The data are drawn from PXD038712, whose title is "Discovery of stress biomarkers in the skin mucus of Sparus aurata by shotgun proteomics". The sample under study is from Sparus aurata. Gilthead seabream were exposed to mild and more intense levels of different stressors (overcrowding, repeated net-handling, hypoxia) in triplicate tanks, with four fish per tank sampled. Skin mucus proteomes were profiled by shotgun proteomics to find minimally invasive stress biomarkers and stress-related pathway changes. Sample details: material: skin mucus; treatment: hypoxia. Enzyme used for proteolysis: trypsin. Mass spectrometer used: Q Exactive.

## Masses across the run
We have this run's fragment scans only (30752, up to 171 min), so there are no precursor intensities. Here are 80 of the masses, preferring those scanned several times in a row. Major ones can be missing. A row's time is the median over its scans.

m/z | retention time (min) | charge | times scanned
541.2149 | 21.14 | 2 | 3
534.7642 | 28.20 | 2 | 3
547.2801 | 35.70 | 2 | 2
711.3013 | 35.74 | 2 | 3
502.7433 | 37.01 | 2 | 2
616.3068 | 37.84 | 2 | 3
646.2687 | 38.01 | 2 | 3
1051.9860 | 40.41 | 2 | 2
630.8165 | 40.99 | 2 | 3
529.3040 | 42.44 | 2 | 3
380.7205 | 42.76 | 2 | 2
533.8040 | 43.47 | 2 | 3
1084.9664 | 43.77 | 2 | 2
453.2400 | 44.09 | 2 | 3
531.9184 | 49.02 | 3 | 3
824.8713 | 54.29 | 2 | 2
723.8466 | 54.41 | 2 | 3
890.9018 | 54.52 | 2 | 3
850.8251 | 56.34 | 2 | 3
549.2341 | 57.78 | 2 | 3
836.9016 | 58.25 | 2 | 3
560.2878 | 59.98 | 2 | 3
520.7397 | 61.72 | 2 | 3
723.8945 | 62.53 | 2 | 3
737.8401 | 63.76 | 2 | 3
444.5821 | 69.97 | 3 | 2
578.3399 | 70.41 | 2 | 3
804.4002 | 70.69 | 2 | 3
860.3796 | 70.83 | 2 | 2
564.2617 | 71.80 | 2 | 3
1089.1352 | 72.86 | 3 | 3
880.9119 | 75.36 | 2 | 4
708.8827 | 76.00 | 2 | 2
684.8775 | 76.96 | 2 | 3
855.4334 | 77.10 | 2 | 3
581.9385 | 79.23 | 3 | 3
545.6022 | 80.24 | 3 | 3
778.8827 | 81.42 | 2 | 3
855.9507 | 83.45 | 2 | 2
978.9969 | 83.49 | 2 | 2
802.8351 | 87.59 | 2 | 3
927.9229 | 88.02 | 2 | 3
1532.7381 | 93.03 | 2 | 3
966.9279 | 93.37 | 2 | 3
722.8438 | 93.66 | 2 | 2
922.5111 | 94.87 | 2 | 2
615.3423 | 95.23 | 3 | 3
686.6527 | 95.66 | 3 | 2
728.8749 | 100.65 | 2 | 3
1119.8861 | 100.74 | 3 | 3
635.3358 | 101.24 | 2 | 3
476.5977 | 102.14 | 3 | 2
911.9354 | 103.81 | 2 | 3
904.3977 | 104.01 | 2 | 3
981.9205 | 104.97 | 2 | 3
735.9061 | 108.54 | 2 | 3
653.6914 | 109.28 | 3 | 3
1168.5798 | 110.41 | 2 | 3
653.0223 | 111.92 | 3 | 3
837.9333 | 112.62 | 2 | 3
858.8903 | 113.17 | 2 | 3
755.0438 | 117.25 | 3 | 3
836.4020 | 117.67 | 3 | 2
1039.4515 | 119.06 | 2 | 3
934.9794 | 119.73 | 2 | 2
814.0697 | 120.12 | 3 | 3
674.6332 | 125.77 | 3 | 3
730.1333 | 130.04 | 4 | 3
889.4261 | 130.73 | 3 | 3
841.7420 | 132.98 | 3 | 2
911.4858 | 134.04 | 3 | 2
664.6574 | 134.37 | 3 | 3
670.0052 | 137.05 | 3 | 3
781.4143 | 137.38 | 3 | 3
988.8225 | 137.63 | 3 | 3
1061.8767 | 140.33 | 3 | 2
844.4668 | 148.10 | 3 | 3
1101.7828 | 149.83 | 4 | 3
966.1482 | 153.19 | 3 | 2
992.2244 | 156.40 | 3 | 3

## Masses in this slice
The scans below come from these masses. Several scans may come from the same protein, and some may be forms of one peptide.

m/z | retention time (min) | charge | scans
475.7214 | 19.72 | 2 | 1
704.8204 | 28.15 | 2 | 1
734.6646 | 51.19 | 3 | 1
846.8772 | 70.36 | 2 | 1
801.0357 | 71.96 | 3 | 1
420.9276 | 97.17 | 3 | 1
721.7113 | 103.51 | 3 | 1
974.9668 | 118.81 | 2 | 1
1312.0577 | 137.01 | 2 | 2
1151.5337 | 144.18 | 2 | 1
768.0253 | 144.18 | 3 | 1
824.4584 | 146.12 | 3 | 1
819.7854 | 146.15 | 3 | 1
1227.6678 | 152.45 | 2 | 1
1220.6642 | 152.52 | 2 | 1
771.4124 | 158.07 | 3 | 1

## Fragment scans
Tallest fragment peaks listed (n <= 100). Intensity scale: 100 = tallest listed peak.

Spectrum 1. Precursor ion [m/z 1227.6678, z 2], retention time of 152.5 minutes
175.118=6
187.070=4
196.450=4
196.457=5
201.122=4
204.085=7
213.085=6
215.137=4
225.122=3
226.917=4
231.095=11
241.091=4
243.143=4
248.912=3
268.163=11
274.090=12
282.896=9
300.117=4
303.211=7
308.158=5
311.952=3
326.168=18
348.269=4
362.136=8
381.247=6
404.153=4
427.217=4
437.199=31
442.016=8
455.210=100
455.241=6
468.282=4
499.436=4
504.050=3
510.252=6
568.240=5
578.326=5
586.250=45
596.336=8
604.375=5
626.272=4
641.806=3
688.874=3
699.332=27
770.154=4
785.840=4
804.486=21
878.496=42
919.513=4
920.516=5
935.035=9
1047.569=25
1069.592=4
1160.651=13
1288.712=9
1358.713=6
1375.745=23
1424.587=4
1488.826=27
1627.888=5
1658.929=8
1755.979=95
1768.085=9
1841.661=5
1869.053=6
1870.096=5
Annotation:
y2 303.21
y5 604.38
y7 804.49
y8 919.51
y10 1047.57
y11 1160.65
y12 1288.71
y13 1375.75
y14 1488.83
y16 1658.93
y17 1755.98
y17²⁺ 878.50
y18 1869.05
y18²⁺ 935.04
b2 225.12
b3 326.17
b4 455.21
b5 586.25
b6 699.33
y13-NH3 1358.71
b3-H2O 308.16
b4-H2O 437.20
b5-H2O 568.24
a4 427.22
internal-AD 187.07
internal-LS 201.12
internal-TE-H2O 213.09
internal-LT 215.14
internal-TE 231.10
internal-LPG 268.16
internal-TEM 362.14
internal-LPGI 381.25
internal-PGILSQ 596.34
Top candidate: [Gln->pyro-Glu]-QLTEMLPGILSQLGADSLTSLRK
Est. probability: 99%

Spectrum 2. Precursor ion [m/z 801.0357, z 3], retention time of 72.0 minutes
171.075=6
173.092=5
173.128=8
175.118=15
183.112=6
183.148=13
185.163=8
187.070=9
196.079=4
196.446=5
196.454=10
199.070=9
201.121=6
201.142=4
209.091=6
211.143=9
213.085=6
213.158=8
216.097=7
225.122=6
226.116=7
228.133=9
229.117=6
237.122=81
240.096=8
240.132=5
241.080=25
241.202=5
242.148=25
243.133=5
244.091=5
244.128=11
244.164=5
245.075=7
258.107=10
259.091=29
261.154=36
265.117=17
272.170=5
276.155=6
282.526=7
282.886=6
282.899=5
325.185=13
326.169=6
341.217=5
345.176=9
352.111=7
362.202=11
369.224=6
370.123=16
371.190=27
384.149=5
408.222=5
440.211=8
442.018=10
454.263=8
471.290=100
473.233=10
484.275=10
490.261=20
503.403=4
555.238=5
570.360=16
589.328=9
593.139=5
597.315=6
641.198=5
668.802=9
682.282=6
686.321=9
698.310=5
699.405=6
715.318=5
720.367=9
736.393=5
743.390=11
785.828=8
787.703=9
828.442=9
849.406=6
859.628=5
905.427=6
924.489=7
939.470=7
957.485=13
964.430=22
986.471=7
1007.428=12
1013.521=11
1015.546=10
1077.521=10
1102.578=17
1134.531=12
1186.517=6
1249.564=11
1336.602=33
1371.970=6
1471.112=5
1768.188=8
Annotation:
y2 261.15
y4 471.29
y5 570.36
y6 699.41
y7 828.44
y8 957.49
b2 242.15
b3 371.19
b4 484.28
b11 1186.52
y2-NH3 244.13
y4-NH3 454.26
y8-H2O 939.47
y18-NH3²⁺ 1007.43
b2-NH3 225.12
internal-GGE 244.09
internal-PIN 325.19
internal-EVP 326.17
Top candidate: LQELSQGGEEDEEEEEVPINK
Est. probability: 99%

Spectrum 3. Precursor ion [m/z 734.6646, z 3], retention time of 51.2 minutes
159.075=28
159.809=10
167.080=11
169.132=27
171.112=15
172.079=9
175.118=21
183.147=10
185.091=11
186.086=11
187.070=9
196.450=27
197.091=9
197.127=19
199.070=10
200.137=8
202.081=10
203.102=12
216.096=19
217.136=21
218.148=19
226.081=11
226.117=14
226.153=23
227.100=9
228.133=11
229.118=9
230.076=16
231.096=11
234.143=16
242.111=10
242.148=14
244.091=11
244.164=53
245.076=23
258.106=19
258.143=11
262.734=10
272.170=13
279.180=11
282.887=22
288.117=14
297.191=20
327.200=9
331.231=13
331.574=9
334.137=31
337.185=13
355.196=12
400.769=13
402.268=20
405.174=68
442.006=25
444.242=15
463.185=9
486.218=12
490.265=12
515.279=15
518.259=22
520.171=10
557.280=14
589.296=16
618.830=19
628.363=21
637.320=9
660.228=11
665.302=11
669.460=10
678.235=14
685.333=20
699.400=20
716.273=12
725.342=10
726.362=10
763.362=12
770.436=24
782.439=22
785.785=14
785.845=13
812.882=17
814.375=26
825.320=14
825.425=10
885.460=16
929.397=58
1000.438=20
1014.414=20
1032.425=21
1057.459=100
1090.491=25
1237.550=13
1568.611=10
Annotation:
y1 175.12
y2 272.17
y5 557.28
y6 685.33
y7 814.38
y8 929.40
y9 1000.44
y10 1057.46
b2 159.08
b3 288.12
b6 678.24
b10 1032.43
b6-H2O 660.23
b10-H2O 1014.41
internal-LGA 242.15
internal-GAD 244.09
internal-VGT 258.14
internal-PVGT 355.20
internal-EC[Carbamidomethyl]TE 520.17
Top candidate: SAEC[Carbamidomethyl]TEPVGTLGADEQNNGPR
Est. probability: 99%

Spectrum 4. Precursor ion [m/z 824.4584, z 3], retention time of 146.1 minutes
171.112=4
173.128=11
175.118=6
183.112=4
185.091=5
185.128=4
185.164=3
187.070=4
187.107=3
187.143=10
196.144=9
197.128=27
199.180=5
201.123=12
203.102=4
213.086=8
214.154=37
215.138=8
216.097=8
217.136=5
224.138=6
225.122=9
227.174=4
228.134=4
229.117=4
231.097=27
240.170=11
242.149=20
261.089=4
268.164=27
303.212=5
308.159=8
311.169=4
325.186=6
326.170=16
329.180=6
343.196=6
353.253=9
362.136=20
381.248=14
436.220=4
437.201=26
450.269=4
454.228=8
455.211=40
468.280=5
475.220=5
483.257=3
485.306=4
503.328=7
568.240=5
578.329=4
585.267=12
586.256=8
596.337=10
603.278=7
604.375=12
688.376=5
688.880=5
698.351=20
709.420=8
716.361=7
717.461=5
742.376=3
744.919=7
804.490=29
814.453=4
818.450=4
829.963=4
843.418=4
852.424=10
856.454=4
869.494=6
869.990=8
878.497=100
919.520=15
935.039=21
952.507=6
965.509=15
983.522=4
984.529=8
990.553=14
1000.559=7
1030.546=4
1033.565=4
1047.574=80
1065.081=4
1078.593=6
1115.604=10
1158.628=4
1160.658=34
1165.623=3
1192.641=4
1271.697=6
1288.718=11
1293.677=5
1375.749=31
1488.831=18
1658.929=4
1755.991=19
Compared with scan 1, the neutral mass is about 17.03 Da heavier. Recurring here: that scan's y11, y12, y13, y14, y16, y17, y17²⁺ and y18²⁺. Moved by the same mass: scan 1's b2 to 242.15, b3 to 343.20, b5 to 603.28, b6 to 716.36.
Annotation:
y2 303.21
y4 503.33
y5 604.38
y6 717.46
y7 804.49
y8 919.52
y9 990.55
y10 1047.57
y11 1160.66
y12 1288.72
y13 1375.75
y13²⁺ 688.38
y14 1488.83
y14²⁺ 744.92
y16 1658.93
y17 1755.99
y17²⁺ 878.50
y18²⁺ 935.04
y19²⁺ 1000.56
y20²⁺ 1065.08
y21²⁺ 1115.60
b2 242.15
b3 343.20
b5 603.28
b6 716.36
b9 983.52
y10-NH3 1030.55
y12-NH3 1271.70
y17-H2O²⁺ 869.49
y17-NH3²⁺ 869.99
b2-H2O 224.14
b2-NH3 225.12
b3-H2O 325.19
b3-NH3 326.17
b4-H2O 454.23
b4-NH3 455.21
b5-H2O 585.27
b5-NH3 586.26
b6-H2O 698.35
b8-H2O 852.42
b9-H2O 965.51
b10-H2O 1078.59
b11-H2O 1165.62
b12-H2O 1293.68
a2 214.15
precursor-H2O³⁺ 818.45
internal-GI 171.11
internal-LS-CO 173.13
internal-LS-H2O 183.11
internal-AD 187.07
internal-LT-CO 187.14
internal-LT-H2O 197.13
internal-IL-CO 199.18
internal-LS 201.12
internal-TE-CO 203.10
internal-TE-H2O 213.09
internal-LT 215.14
internal-SQ 216.10
internal-IL 227.17
internal-TE 231.10
internal-EM 261.09
internal-LPG 268.16
internal-LSQ-H2O 311.17
internal-LSQ 329.18
internal-TEM 362.14
internal-LPGI 381.25
internal-PGILS 468.28
internal-LTEM 475.22
internal-PGILSQ 596.34
y13²⁺ iso1 688.88
Top candidate: QLTEMLPGILSQLGADSLTSLRK
Est. probability: 99%

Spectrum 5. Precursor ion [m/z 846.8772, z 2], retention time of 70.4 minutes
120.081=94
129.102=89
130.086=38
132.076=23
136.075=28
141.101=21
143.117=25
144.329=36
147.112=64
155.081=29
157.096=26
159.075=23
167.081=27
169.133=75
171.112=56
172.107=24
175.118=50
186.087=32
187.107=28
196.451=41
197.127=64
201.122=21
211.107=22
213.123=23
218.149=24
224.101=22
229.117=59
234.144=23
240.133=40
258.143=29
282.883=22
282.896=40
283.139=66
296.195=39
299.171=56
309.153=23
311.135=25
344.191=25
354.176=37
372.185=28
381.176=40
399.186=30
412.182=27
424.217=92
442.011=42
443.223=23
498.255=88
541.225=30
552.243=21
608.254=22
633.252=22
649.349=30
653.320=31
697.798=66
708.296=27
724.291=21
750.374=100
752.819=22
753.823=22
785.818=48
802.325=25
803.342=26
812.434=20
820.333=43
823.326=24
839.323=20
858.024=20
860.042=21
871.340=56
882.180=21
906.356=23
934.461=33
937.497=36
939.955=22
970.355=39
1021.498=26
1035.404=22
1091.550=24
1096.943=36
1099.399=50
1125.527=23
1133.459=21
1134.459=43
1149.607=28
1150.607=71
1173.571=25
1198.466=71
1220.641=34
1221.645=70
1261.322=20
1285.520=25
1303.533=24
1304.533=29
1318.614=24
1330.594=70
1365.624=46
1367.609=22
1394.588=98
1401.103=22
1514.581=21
Annotation:
y1 175.12
y4 552.24
y6 724.29
y7 839.32
y8 970.36
y9 1099.40
y10 1198.47
y12 1394.59
y12²⁺ 697.80
b2 171.11
b3 299.17
y8-CH4SO 906.36
y9-CH4SO 1035.40
y12-CH4SO 1330.59
y13-H2O²⁺ 752.82
a2 143.12
Top candidate: VAQPVVEMDGDEM[Oxidation]TR
Est. probability: 85%
Apparently also in the isolation window: GGVSAVAGGVSTVGSTVASK (2+, m/z 845.95): y1 147.11, y2 234.14, b5 372.19, y7 649.35, y13 1149.61, y14 1220.64

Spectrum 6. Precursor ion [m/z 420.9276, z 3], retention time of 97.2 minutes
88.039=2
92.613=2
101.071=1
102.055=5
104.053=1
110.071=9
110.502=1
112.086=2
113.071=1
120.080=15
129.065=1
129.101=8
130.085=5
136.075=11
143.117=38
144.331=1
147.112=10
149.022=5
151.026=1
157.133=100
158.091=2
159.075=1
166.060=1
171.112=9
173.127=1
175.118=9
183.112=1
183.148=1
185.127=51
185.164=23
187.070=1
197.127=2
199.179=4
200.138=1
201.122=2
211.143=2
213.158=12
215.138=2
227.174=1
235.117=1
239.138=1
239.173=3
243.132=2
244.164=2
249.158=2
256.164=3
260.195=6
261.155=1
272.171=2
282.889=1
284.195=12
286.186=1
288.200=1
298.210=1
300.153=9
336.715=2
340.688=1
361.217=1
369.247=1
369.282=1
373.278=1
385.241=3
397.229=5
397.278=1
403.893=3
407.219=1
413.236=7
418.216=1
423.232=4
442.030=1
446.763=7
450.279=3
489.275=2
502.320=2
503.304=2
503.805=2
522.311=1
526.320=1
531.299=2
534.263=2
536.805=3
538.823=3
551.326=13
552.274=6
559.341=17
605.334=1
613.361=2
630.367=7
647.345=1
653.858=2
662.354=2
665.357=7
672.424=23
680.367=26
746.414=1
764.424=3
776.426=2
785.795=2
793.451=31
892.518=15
Annotation:
y1 147.11
y3 450.28
y4 551.33
y5 680.37
y5²⁺ 340.69
y6 793.45
y6²⁺ 397.23
y7 892.52
y7²⁺ 446.76
y8²⁺ 503.30
y9²⁺ 538.82
b2 185.13
b3 256.16
b4 369.25
y1-H2O 129.10
y1-NH3 130.09
y2-NH3 286.19
y5-H2O 662.35
y6-NH3 776.43
a2 157.13
internal-LV-CO 185.16
internal-LV 213.16
internal-IE-CO 215.14
internal-IE 243.13
internal-ALV 284.20
internal-IAL 298.21
internal-IALV 397.28
internal-ETFR 534.26
E immonium 102.06
R-NH3 immonium 112.09
F immonium 120.08
y8²⁺ iso1 503.81
Top candidate: AIALVIETFRK
Est. probability: 99%

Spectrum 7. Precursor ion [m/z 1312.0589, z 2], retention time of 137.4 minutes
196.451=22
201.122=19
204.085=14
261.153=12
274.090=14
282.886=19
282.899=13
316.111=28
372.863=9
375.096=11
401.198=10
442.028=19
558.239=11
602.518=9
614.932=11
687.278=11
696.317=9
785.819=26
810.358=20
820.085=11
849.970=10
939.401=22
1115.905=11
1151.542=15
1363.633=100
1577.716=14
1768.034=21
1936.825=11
Annotation:
y6 696.32
y7 810.36
y8 939.40
y10 1151.54
y12 1363.63
y14 1577.72
y17 1936.83
b3 316.11
b5 558.24
b6 687.28
Top candidate: AEDIEEEDDDVPDLVENFDEASK
Est. probability: 90%

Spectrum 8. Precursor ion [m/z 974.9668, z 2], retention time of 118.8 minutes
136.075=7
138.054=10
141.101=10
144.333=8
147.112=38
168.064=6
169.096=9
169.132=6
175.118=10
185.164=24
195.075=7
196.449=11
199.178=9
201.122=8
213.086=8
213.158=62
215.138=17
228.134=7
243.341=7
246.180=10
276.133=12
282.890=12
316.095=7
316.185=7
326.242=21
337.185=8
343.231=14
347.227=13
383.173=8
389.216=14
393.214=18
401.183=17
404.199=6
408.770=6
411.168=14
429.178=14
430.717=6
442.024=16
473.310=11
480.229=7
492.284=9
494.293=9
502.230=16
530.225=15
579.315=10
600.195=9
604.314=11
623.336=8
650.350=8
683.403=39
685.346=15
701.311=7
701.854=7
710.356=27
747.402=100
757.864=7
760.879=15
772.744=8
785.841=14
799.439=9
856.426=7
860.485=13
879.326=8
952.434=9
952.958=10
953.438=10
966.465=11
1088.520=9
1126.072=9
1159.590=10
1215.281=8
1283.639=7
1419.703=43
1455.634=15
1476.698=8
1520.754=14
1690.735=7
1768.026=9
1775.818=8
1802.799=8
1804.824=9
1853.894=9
Annotation:
y1 147.11
y3 347.23
y4 494.29
y5 623.34
y10²⁺ 604.31
y12 1419.70
y12²⁺ 710.36
y13 1520.75
y13²⁺ 760.88
b3 316.10
b4 429.18
b5 530.23
b13 1455.63
b4-H2O 411.17
a4 401.18
a5 502.23
internal-TIT 316.19
Top candidate: C[Pyro-carbamidomethyl]ATITPDEARVEEFSLK
Est. probability: 70%

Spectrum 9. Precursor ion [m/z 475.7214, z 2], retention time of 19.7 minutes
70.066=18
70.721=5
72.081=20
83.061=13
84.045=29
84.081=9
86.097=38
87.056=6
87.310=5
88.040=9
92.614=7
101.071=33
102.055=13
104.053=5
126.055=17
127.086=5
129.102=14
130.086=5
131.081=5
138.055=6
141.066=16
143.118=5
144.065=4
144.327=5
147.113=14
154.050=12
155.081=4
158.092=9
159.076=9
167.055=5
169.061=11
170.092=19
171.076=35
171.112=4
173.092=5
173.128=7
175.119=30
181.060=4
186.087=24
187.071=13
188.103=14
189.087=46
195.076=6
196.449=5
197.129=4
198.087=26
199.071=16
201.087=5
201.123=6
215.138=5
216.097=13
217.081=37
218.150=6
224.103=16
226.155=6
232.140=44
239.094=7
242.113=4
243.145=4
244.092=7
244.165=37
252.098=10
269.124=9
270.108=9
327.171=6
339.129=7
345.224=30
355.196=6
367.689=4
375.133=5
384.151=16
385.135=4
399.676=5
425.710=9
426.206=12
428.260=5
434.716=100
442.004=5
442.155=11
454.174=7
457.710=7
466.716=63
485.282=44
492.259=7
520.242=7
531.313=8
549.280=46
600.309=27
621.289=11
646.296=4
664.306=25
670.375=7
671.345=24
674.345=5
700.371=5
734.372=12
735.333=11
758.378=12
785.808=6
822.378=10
Annotation:
y1 175.12
y2 232.14
y3 345.22
y4 492.26
y5 549.28
y6 664.31
y8 822.38
b2 216.10
y1-NH3 158.09
y4-CH4SO 428.26
y5-CH4SO 485.28
y6-CH4SO 600.31
y6-H2O 646.30
y7-CH4SO 671.35
y8-CH4SO 758.38
b2-H2O 198.09
b2-NH3 199.07
b3-H2O 269.12
b3-NH3 270.11
b4-H2O 384.15
b4-NH3 385.14
b5-NH3 442.16
a1 101.07
a2 188.10
precursor-H2O²⁺ 466.72
internal-ADG 244.09
Q-NH3 immonium 84.05
L/I immonium 86.10
D immonium 88.04
M immonium 104.05
Top candidate: QSADGM[Oxidation]LGR
Est. probability: 99%

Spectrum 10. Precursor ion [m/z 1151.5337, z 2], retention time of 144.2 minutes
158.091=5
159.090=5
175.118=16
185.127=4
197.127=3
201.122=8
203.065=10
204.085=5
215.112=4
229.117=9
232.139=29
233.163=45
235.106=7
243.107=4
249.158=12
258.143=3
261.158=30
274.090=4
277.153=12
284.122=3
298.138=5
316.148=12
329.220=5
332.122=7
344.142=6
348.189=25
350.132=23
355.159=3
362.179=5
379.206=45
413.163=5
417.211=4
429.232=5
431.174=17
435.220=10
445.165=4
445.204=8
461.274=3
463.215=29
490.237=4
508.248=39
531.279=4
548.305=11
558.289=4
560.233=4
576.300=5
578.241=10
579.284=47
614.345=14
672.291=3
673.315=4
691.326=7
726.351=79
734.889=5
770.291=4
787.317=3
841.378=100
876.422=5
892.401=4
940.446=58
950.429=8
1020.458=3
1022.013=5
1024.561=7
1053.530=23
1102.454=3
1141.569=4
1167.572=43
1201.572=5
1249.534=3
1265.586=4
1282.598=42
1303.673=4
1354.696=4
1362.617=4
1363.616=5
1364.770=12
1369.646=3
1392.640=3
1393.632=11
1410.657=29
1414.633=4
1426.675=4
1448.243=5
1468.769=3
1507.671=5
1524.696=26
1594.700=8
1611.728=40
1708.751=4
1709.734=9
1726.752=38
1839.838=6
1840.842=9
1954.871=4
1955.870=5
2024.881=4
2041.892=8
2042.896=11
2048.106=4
Annotation:
y1 175.12
y2 232.14
y3 379.21
y4 508.25
y5 579.28
y6 726.35
y7 841.38
y8 940.45
y9 1053.53
y10 1167.57
y11 1282.60
y12 1410.66
y13 1524.70
y14 1611.73
y15 1726.75
y16 1839.84
y17 1954.87
y18 2041.89
b2 261.16
b3 348.19
b4 463.22
b5 576.30
b6 691.33
b8 892.40
b9 1020.46
b11 1249.53
b12 1362.62
y1-NH3 158.09
y2-NH3 215.11
y3-NH3 362.18
y4-H2O 490.24
y12-H2O 1392.64
y12-NH3 1393.63
y13-NH3 1507.67
y14-NH3 1594.70
y15-H2O 1708.75
y15-NH3 1709.73
y18-NH3 2024.88
b4-H2O 445.20
b5-H2O 558.29
b6-H2O 673.32
a2 233.16
a4 435.22
a5 548.31
internal-DL-CO 201.12
internal-SD 203.07
internal-DL 229.12
internal-FS 235.11
internal-NQ 243.11
internal-SDL-H2O 298.14
internal-SDL 316.15
internal-FSD-H2O 332.12
internal-DLD 344.14
internal-FSD 350.13
internal-SDLD 431.17
internal-DSNQ 445.17
b12 iso1 1363.62
y16 iso1 1840.84
y17 iso1 1955.87
y18 iso1 2042.90
Top candidate: IFSDLDSNQDNLVDFAEFGR
Est. probability: 99%

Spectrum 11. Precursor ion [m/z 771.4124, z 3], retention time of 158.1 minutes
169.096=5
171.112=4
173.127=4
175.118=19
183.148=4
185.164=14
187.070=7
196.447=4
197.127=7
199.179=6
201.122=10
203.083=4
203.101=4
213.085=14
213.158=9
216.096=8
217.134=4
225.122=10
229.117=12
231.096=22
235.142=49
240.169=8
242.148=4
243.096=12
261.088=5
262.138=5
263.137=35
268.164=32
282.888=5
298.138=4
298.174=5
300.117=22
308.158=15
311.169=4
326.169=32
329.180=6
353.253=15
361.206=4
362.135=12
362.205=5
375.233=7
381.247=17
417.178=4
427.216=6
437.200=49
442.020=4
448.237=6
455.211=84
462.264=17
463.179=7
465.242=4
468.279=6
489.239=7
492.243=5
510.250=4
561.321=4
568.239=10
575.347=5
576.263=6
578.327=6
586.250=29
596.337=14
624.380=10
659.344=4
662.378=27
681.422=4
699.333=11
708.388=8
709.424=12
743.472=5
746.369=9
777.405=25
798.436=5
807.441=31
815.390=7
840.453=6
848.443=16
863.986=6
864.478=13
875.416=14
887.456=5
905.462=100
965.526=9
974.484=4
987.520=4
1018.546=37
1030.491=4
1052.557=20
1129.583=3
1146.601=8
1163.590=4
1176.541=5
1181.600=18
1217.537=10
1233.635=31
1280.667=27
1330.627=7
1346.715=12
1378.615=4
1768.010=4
Annotation:
y1 175.12
y3 375.23
y4 462.26
y5 575.35
y6 662.38
y7 777.41
y8 848.44
y9 905.46
y10 1018.55
y11 1146.60
y12 1233.64
y13 1346.72
y16²⁺ 807.44
y17²⁺ 863.99
b2 225.12
b3 326.17
b4 455.21
b5 586.25
b6 699.33
y9-H2O 887.46
y11-NH3 1129.58
y16-H2O²⁺ 798.44
b3-H2O 308.16
b4-H2O 437.20
b5-H2O 568.24
a2 197.13
a3 298.17
a4 427.22
internal-GI 171.11
internal-LS-CO 173.13
internal-AD 187.07
internal-LS 201.12
internal-TE-CO 203.10
internal-TE-H2O 213.09
internal-SQ 216.10
internal-TE 231.10
internal-QL 242.15
internal-EM 261.09
internal-LPG 268.16
internal-LSQ-H2O 311.17
internal-LSQ 329.18
internal-TEM 362.14
internal-LPGI 381.25
internal-PGILS 468.28
internal-PGILSQ 596.34
Top candidate: [Gln->pyro-Glu]-QLTEMLPGILSQLGADSLSSLR
Est. probability: 99%
Apparently also in the isolation window: YVVESTGVFLSVDK (2+, m/z 771.91): y2 262.14, b2 263.14, y3 361.21, b3 362.21, y4 448.24, y5 561.32, y6 708.39, y8 864.48, y9 965.53, y10 1052.56, y11 1181.60, y12 1280.67

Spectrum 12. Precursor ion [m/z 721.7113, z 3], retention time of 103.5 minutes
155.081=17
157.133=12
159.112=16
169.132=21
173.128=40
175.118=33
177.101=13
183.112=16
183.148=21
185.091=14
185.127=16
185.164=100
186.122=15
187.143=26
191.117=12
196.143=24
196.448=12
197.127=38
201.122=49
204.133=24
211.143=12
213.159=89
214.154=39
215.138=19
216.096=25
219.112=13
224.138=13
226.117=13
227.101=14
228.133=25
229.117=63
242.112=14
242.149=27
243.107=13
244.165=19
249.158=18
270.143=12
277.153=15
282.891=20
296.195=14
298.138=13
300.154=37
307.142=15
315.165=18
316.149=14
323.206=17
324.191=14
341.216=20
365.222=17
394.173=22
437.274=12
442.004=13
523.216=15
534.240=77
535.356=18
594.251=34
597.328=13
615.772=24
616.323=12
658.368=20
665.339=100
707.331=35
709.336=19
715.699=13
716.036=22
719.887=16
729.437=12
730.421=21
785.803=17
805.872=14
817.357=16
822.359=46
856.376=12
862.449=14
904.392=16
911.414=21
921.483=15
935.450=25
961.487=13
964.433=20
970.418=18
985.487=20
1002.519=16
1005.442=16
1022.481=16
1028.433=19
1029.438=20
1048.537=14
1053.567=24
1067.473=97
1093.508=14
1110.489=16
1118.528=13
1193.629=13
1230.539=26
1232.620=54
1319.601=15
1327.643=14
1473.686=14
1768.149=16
Annotation:
y2 307.14
y3 394.17
y4 523.22
y5 594.25
y6 707.33
y7 822.36
y8 935.45
y9 1022.48
y10 1093.51
y12 1319.60
y14 1473.69
y15²⁺ 805.87
y18²⁺ 961.49
b2 242.15
b3 341.22
y9-NH3 1005.44
b2-H2O 224.14
b3-H2O 323.21
b3-NH3 324.19
b4-NH3 437.27
b5-H2O 535.36
b7-H2O 729.44
b7-NH3 730.42
b7-H2O²⁺ 365.22
b10-NH3 1053.57
b14-H2O²⁺ 719.89
a2 214.15
precursor-H2O³⁺ 715.70
precursor-NH3³⁺ 716.04
internal-PEA 298.14
internal-DLA 300.15
internal-SLD 316.15
Top candidate: QLVIVHGPPEASLDLAESC[Carbamidomethyl]K
Est. probability: 99%

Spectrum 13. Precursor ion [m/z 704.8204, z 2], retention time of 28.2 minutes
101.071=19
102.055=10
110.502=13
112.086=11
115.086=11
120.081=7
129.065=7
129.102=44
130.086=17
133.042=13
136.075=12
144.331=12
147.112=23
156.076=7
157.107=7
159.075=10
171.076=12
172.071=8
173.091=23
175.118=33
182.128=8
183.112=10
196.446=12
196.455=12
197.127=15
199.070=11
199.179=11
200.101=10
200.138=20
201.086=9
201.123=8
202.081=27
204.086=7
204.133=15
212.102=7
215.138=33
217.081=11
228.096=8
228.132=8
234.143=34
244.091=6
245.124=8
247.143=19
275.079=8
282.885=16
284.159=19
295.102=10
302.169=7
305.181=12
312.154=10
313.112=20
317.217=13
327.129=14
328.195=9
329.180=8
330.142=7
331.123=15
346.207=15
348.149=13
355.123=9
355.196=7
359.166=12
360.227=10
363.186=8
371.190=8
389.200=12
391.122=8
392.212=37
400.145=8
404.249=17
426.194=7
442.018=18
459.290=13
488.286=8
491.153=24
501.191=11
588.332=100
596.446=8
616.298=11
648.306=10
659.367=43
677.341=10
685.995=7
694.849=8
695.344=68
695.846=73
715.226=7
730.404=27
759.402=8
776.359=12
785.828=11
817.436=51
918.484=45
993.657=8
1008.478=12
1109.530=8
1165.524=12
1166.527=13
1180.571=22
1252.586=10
Annotation:
y1 147.11
y2 234.14
y3 305.18
y4 392.21
y6 588.33
y7 659.37
y8 730.40
y9 817.44
y10 918.48
b2 217.08
b3 331.12
b4 491.15
y1-H2O 129.10
y1-NH3 130.09
b2-H2O 199.07
b3-H2O 313.11
a1 102.06
internal-PVS 284.16
internal-APVS 355.20
C(cam) immonium 133.04
Top candidate: [Acetyl]-SSNC[Carbamidomethyl]TSAAPVSASK
Est. probability: 99%

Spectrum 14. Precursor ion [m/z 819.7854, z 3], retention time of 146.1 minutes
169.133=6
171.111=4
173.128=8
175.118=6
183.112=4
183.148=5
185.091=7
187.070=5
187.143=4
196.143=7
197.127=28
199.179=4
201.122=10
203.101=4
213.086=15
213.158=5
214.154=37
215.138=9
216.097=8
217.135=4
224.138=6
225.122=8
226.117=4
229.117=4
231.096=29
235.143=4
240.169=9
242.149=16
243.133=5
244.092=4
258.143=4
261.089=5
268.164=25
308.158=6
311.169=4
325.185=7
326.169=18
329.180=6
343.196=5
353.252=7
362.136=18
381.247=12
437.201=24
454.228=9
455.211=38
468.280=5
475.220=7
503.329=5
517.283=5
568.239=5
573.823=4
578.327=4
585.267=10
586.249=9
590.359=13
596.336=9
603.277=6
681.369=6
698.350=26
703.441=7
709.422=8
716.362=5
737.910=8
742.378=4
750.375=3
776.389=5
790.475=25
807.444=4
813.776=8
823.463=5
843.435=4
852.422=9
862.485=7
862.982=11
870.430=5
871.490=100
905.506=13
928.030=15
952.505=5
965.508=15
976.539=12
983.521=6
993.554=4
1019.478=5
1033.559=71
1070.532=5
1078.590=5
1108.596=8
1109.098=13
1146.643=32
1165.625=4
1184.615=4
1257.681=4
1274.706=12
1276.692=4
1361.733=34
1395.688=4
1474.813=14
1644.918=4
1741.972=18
Annotation:
y4 503.33
y5 590.36
y6 703.44
y7 790.48
y8 905.51
y9 976.54
y10 1033.56
y10²⁺ 517.28
y11 1146.64
y11²⁺ 573.82
y12 1274.71
y13 1361.73
y13²⁺ 681.37
y14 1474.81
y14²⁺ 737.91
y16 1644.92
y17 1741.97
y17²⁺ 871.49
y18²⁺ 928.03
y19²⁺ 993.55
y21²⁺ 1108.60
b2 242.15
b3 343.20
b5 603.28
b6 716.36
b8 870.43
b9 983.52
y12-NH3 1257.68
y17-H2O²⁺ 862.49
y17-NH3²⁺ 862.98
b2-H2O 224.14
b2-NH3 225.12
b3-H2O 325.19
b3-NH3 326.17
b4-H2O 454.23
b4-NH3 455.21
b5-H2O 585.27
b5-NH3 586.25
b6-H2O 698.35
b8-H2O 852.42
b9-H2O 965.51
b10-H2O 1078.59
b11-H2O 1165.63
a2 214.15
precursor-H2O³⁺ 813.78
internal-GI 171.11
internal-LS-CO 173.13
internal-LS-H2O 183.11
internal-AD 187.07
internal-LT-CO 187.14
internal-LT-H2O 197.13
internal-LS 201.12
internal-TE-CO 203.10
internal-TE-H2O 213.09
internal-LT 215.14
internal-SQ 216.10
internal-TE 231.10
internal-GAD 244.09
internal-EM 261.09
internal-LPG 268.16
internal-LSQ-H2O 311.17
internal-LSQ 329.18
internal-TEM 362.14
internal-LPGI 381.25
internal-PGILS 468.28
internal-LTEM 475.22
internal-PGILSQ 596.34
y21²⁺ iso1 1109.10
Top candidate: QLTEMLPGILSQLGADSLSSLRK
Est. probability: 99%

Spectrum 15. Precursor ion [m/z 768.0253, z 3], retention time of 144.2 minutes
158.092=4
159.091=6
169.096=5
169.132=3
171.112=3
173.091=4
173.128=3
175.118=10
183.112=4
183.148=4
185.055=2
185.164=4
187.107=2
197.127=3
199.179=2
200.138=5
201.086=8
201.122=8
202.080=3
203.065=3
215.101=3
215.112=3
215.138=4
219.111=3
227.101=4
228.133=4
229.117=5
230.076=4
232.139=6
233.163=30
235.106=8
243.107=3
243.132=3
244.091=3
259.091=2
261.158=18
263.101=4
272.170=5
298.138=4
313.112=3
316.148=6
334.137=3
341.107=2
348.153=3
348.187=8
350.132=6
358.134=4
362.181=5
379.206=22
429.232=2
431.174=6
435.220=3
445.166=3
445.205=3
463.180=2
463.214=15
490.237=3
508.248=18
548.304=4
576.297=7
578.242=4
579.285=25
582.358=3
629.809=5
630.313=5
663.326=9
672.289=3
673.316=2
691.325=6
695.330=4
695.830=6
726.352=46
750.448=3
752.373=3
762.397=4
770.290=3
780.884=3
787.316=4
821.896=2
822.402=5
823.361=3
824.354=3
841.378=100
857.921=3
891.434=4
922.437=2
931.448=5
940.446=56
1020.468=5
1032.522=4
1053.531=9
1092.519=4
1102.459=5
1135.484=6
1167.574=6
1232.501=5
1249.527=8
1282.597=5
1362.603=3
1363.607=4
The same neutral mass as scan 10, in a different charge state and at about the same time. Recurring here: that scan's y4, y5, y6, y7, y8, y9, y10 and y11.
Annotation:
y1 175.12
y2 232.14
y3 379.21
y4 508.25
y5 579.29
y6 726.35
y7 841.38
y8 940.45
y9 1053.53
y10 1167.57
y11 1282.60
b2 261.16
b3 348.19
b4 463.21
b5 576.30
b6 691.33
b10 1135.48
b11 1249.53
b12 1362.60
y1-NH3 158.09
y2-NH3 215.11
y3-NH3 362.18
y4-H2O 490.24
y7-H2O 823.36
y7-NH3 824.35
y8-H2O 922.44
b4-H2O 445.21
b6-H2O 673.32
b11-NH3 1232.50
a2 233.16
a4 435.22
a5 548.30
a6 663.33
internal-AE-CO 173.09
internal-SD-H2O 185.06
internal-VD-CO 187.11
internal-NL-CO 200.14
internal-AE 201.09
internal-DL-CO 201.12
internal-SN 202.08
internal-SD 203.07
internal-VD 215.10
internal-FA 219.11
internal-NL 228.13
internal-DL 229.12
internal-DN 230.08
internal-FS 235.11
internal-NQ 243.11
internal-QD 244.09
internal-DF 263.10
internal-SDL-H2O 298.14
internal-SDL 316.15
internal-DFA 334.14
internal-FAE 348.15
internal-FSD 350.13
internal-NQD 358.13
internal-SDLD 431.17
internal-DSNQ 445.17
internal-DFAE 463.18
b12 iso1 1363.61
Top candidate: IFSDLDSNQDNLVDFAEFGR
Est. probability: 99%

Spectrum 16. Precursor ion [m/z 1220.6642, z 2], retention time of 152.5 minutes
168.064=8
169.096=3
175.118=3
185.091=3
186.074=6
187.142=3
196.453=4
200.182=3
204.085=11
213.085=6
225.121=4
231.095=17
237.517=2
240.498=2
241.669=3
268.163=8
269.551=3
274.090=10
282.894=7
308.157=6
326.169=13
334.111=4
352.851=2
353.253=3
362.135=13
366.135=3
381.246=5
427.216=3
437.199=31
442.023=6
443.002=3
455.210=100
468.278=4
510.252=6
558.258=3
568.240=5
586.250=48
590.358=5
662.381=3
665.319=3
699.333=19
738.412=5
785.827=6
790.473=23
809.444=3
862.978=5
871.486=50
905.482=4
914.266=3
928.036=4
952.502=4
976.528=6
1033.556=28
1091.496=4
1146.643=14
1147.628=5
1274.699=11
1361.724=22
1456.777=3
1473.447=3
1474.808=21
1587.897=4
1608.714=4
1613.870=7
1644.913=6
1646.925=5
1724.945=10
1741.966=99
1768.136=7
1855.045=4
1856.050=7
Compared with scan 14, the neutral mass is about 17.02 Da lighter. Recurring here: scan 14's y11, y12, y13, y14, y16, y17, y17²⁺ and y18²⁺. Moved by the same mass: scan 14's b2 to 225.12, b3 to 326.17, b5 to 586.25, b6 to 699.33.
Annotation:
y5 590.36
y7 790.47
y9 976.53
y10 1033.56
y11 1146.64
y12 1274.70
y13 1361.72
y14 1474.81
y15 1587.90
y16 1644.91
y17 1741.97
y17²⁺ 871.49
y18 1855.05
y18²⁺ 928.04
b2 225.12
b3 326.17
b4 455.21
b5 586.25
b6 699.33
y17-NH3 1724.95
y17-NH3²⁺ 862.98
b3-H2O 308.16
b4-H2O 437.20
b5-H2O 568.24
a4 427.22
a5 558.26
internal-TE-H2O 213.09
internal-TE 231.10
internal-LPG 268.16
internal-TEM 362.14
internal-LPGI 381.25
internal-PGILS 468.28
y18 iso1 1856.05
Top candidate: [Gln->pyro-Glu]-QLTEMLPGILSQLGADSLSSLRK
Est. probability: 99%

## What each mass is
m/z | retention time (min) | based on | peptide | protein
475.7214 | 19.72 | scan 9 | QSADGM[Oxidation]LGR | Grass carp reovirus (GCRV)-induced gene 2i (A0A671XFE0)
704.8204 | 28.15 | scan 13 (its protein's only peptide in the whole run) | [Acetyl]-SSNC[Carbamidomethyl]TSAAPVSASK | PIP4K2B (rests on one peptide)
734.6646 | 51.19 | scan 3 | SAEC[Carbamidomethyl]TEPVGTLGADEQNNGPR | CTDP1
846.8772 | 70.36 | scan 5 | VAQPVVEMDGDEM[Oxidation]TR | IDH2
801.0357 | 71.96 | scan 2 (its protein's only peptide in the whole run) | LQELSQGGEEDEEEEEVPINK | lsp1a (rests on one peptide)
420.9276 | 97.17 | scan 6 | AIALVIETFRK | Protein S100 (A0A671USG8)
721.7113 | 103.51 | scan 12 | QLVIVHGPPEASLDLAESC[Carbamidomethyl]K | CPSF2
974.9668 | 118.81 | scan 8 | C[Pyro-carbamidomethyl]ATITPDEARVEEFSLK (uncertain) | IDH2, if the peptide is right
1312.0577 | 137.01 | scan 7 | AEDIEEEDDDVPDLVENFDEASK | a variant or close relative of Transcription factor BTF3 (A0A671VFF9)
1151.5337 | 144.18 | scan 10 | IFSDLDSNQDNLVDFAEFGR | Protein S100 (A0A671USG8)
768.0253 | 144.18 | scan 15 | IFSDLDSNQDNLVDFAEFGR | Protein S100 (A0A671USG8)
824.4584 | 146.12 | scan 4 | QLTEMLPGILSQLGADSLTSLRK | Transcription factor BTF3 (A0A671VFF9)
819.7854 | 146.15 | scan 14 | QLTEMLPGILSQLGADSLSSLRK | a variant or close relative of Transcription factor BTF3 (A0A671VFF9)
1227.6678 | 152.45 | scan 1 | [Gln->pyro-Glu]-QLTEMLPGILSQLGADSLTSLRK | Transcription factor BTF3 (A0A671VFF9)
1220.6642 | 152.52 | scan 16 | [Gln->pyro-Glu]-QLTEMLPGILSQLGADSLSSLRK | a variant or close relative of Transcription factor BTF3 (A0A671VFF9)
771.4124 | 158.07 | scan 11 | [Gln->pyro-Glu]-QLTEMLPGILSQLGADSLSSLR | a variant or close relative of Transcription factor BTF3 (A0A671VFF9)

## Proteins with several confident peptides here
- Scans 1, 4, 7, 11, 14 and 16: 4 peptides of Transcription factor BTF3 (LOC115571890, A0A671VFF9) or of its close relatives.
- Scans 6, 10 and 15: 2 peptides of Protein S100 (LOC115578391, A0A671USG8). These scans cover residues 11-21 and 61-80 of its 97 residues.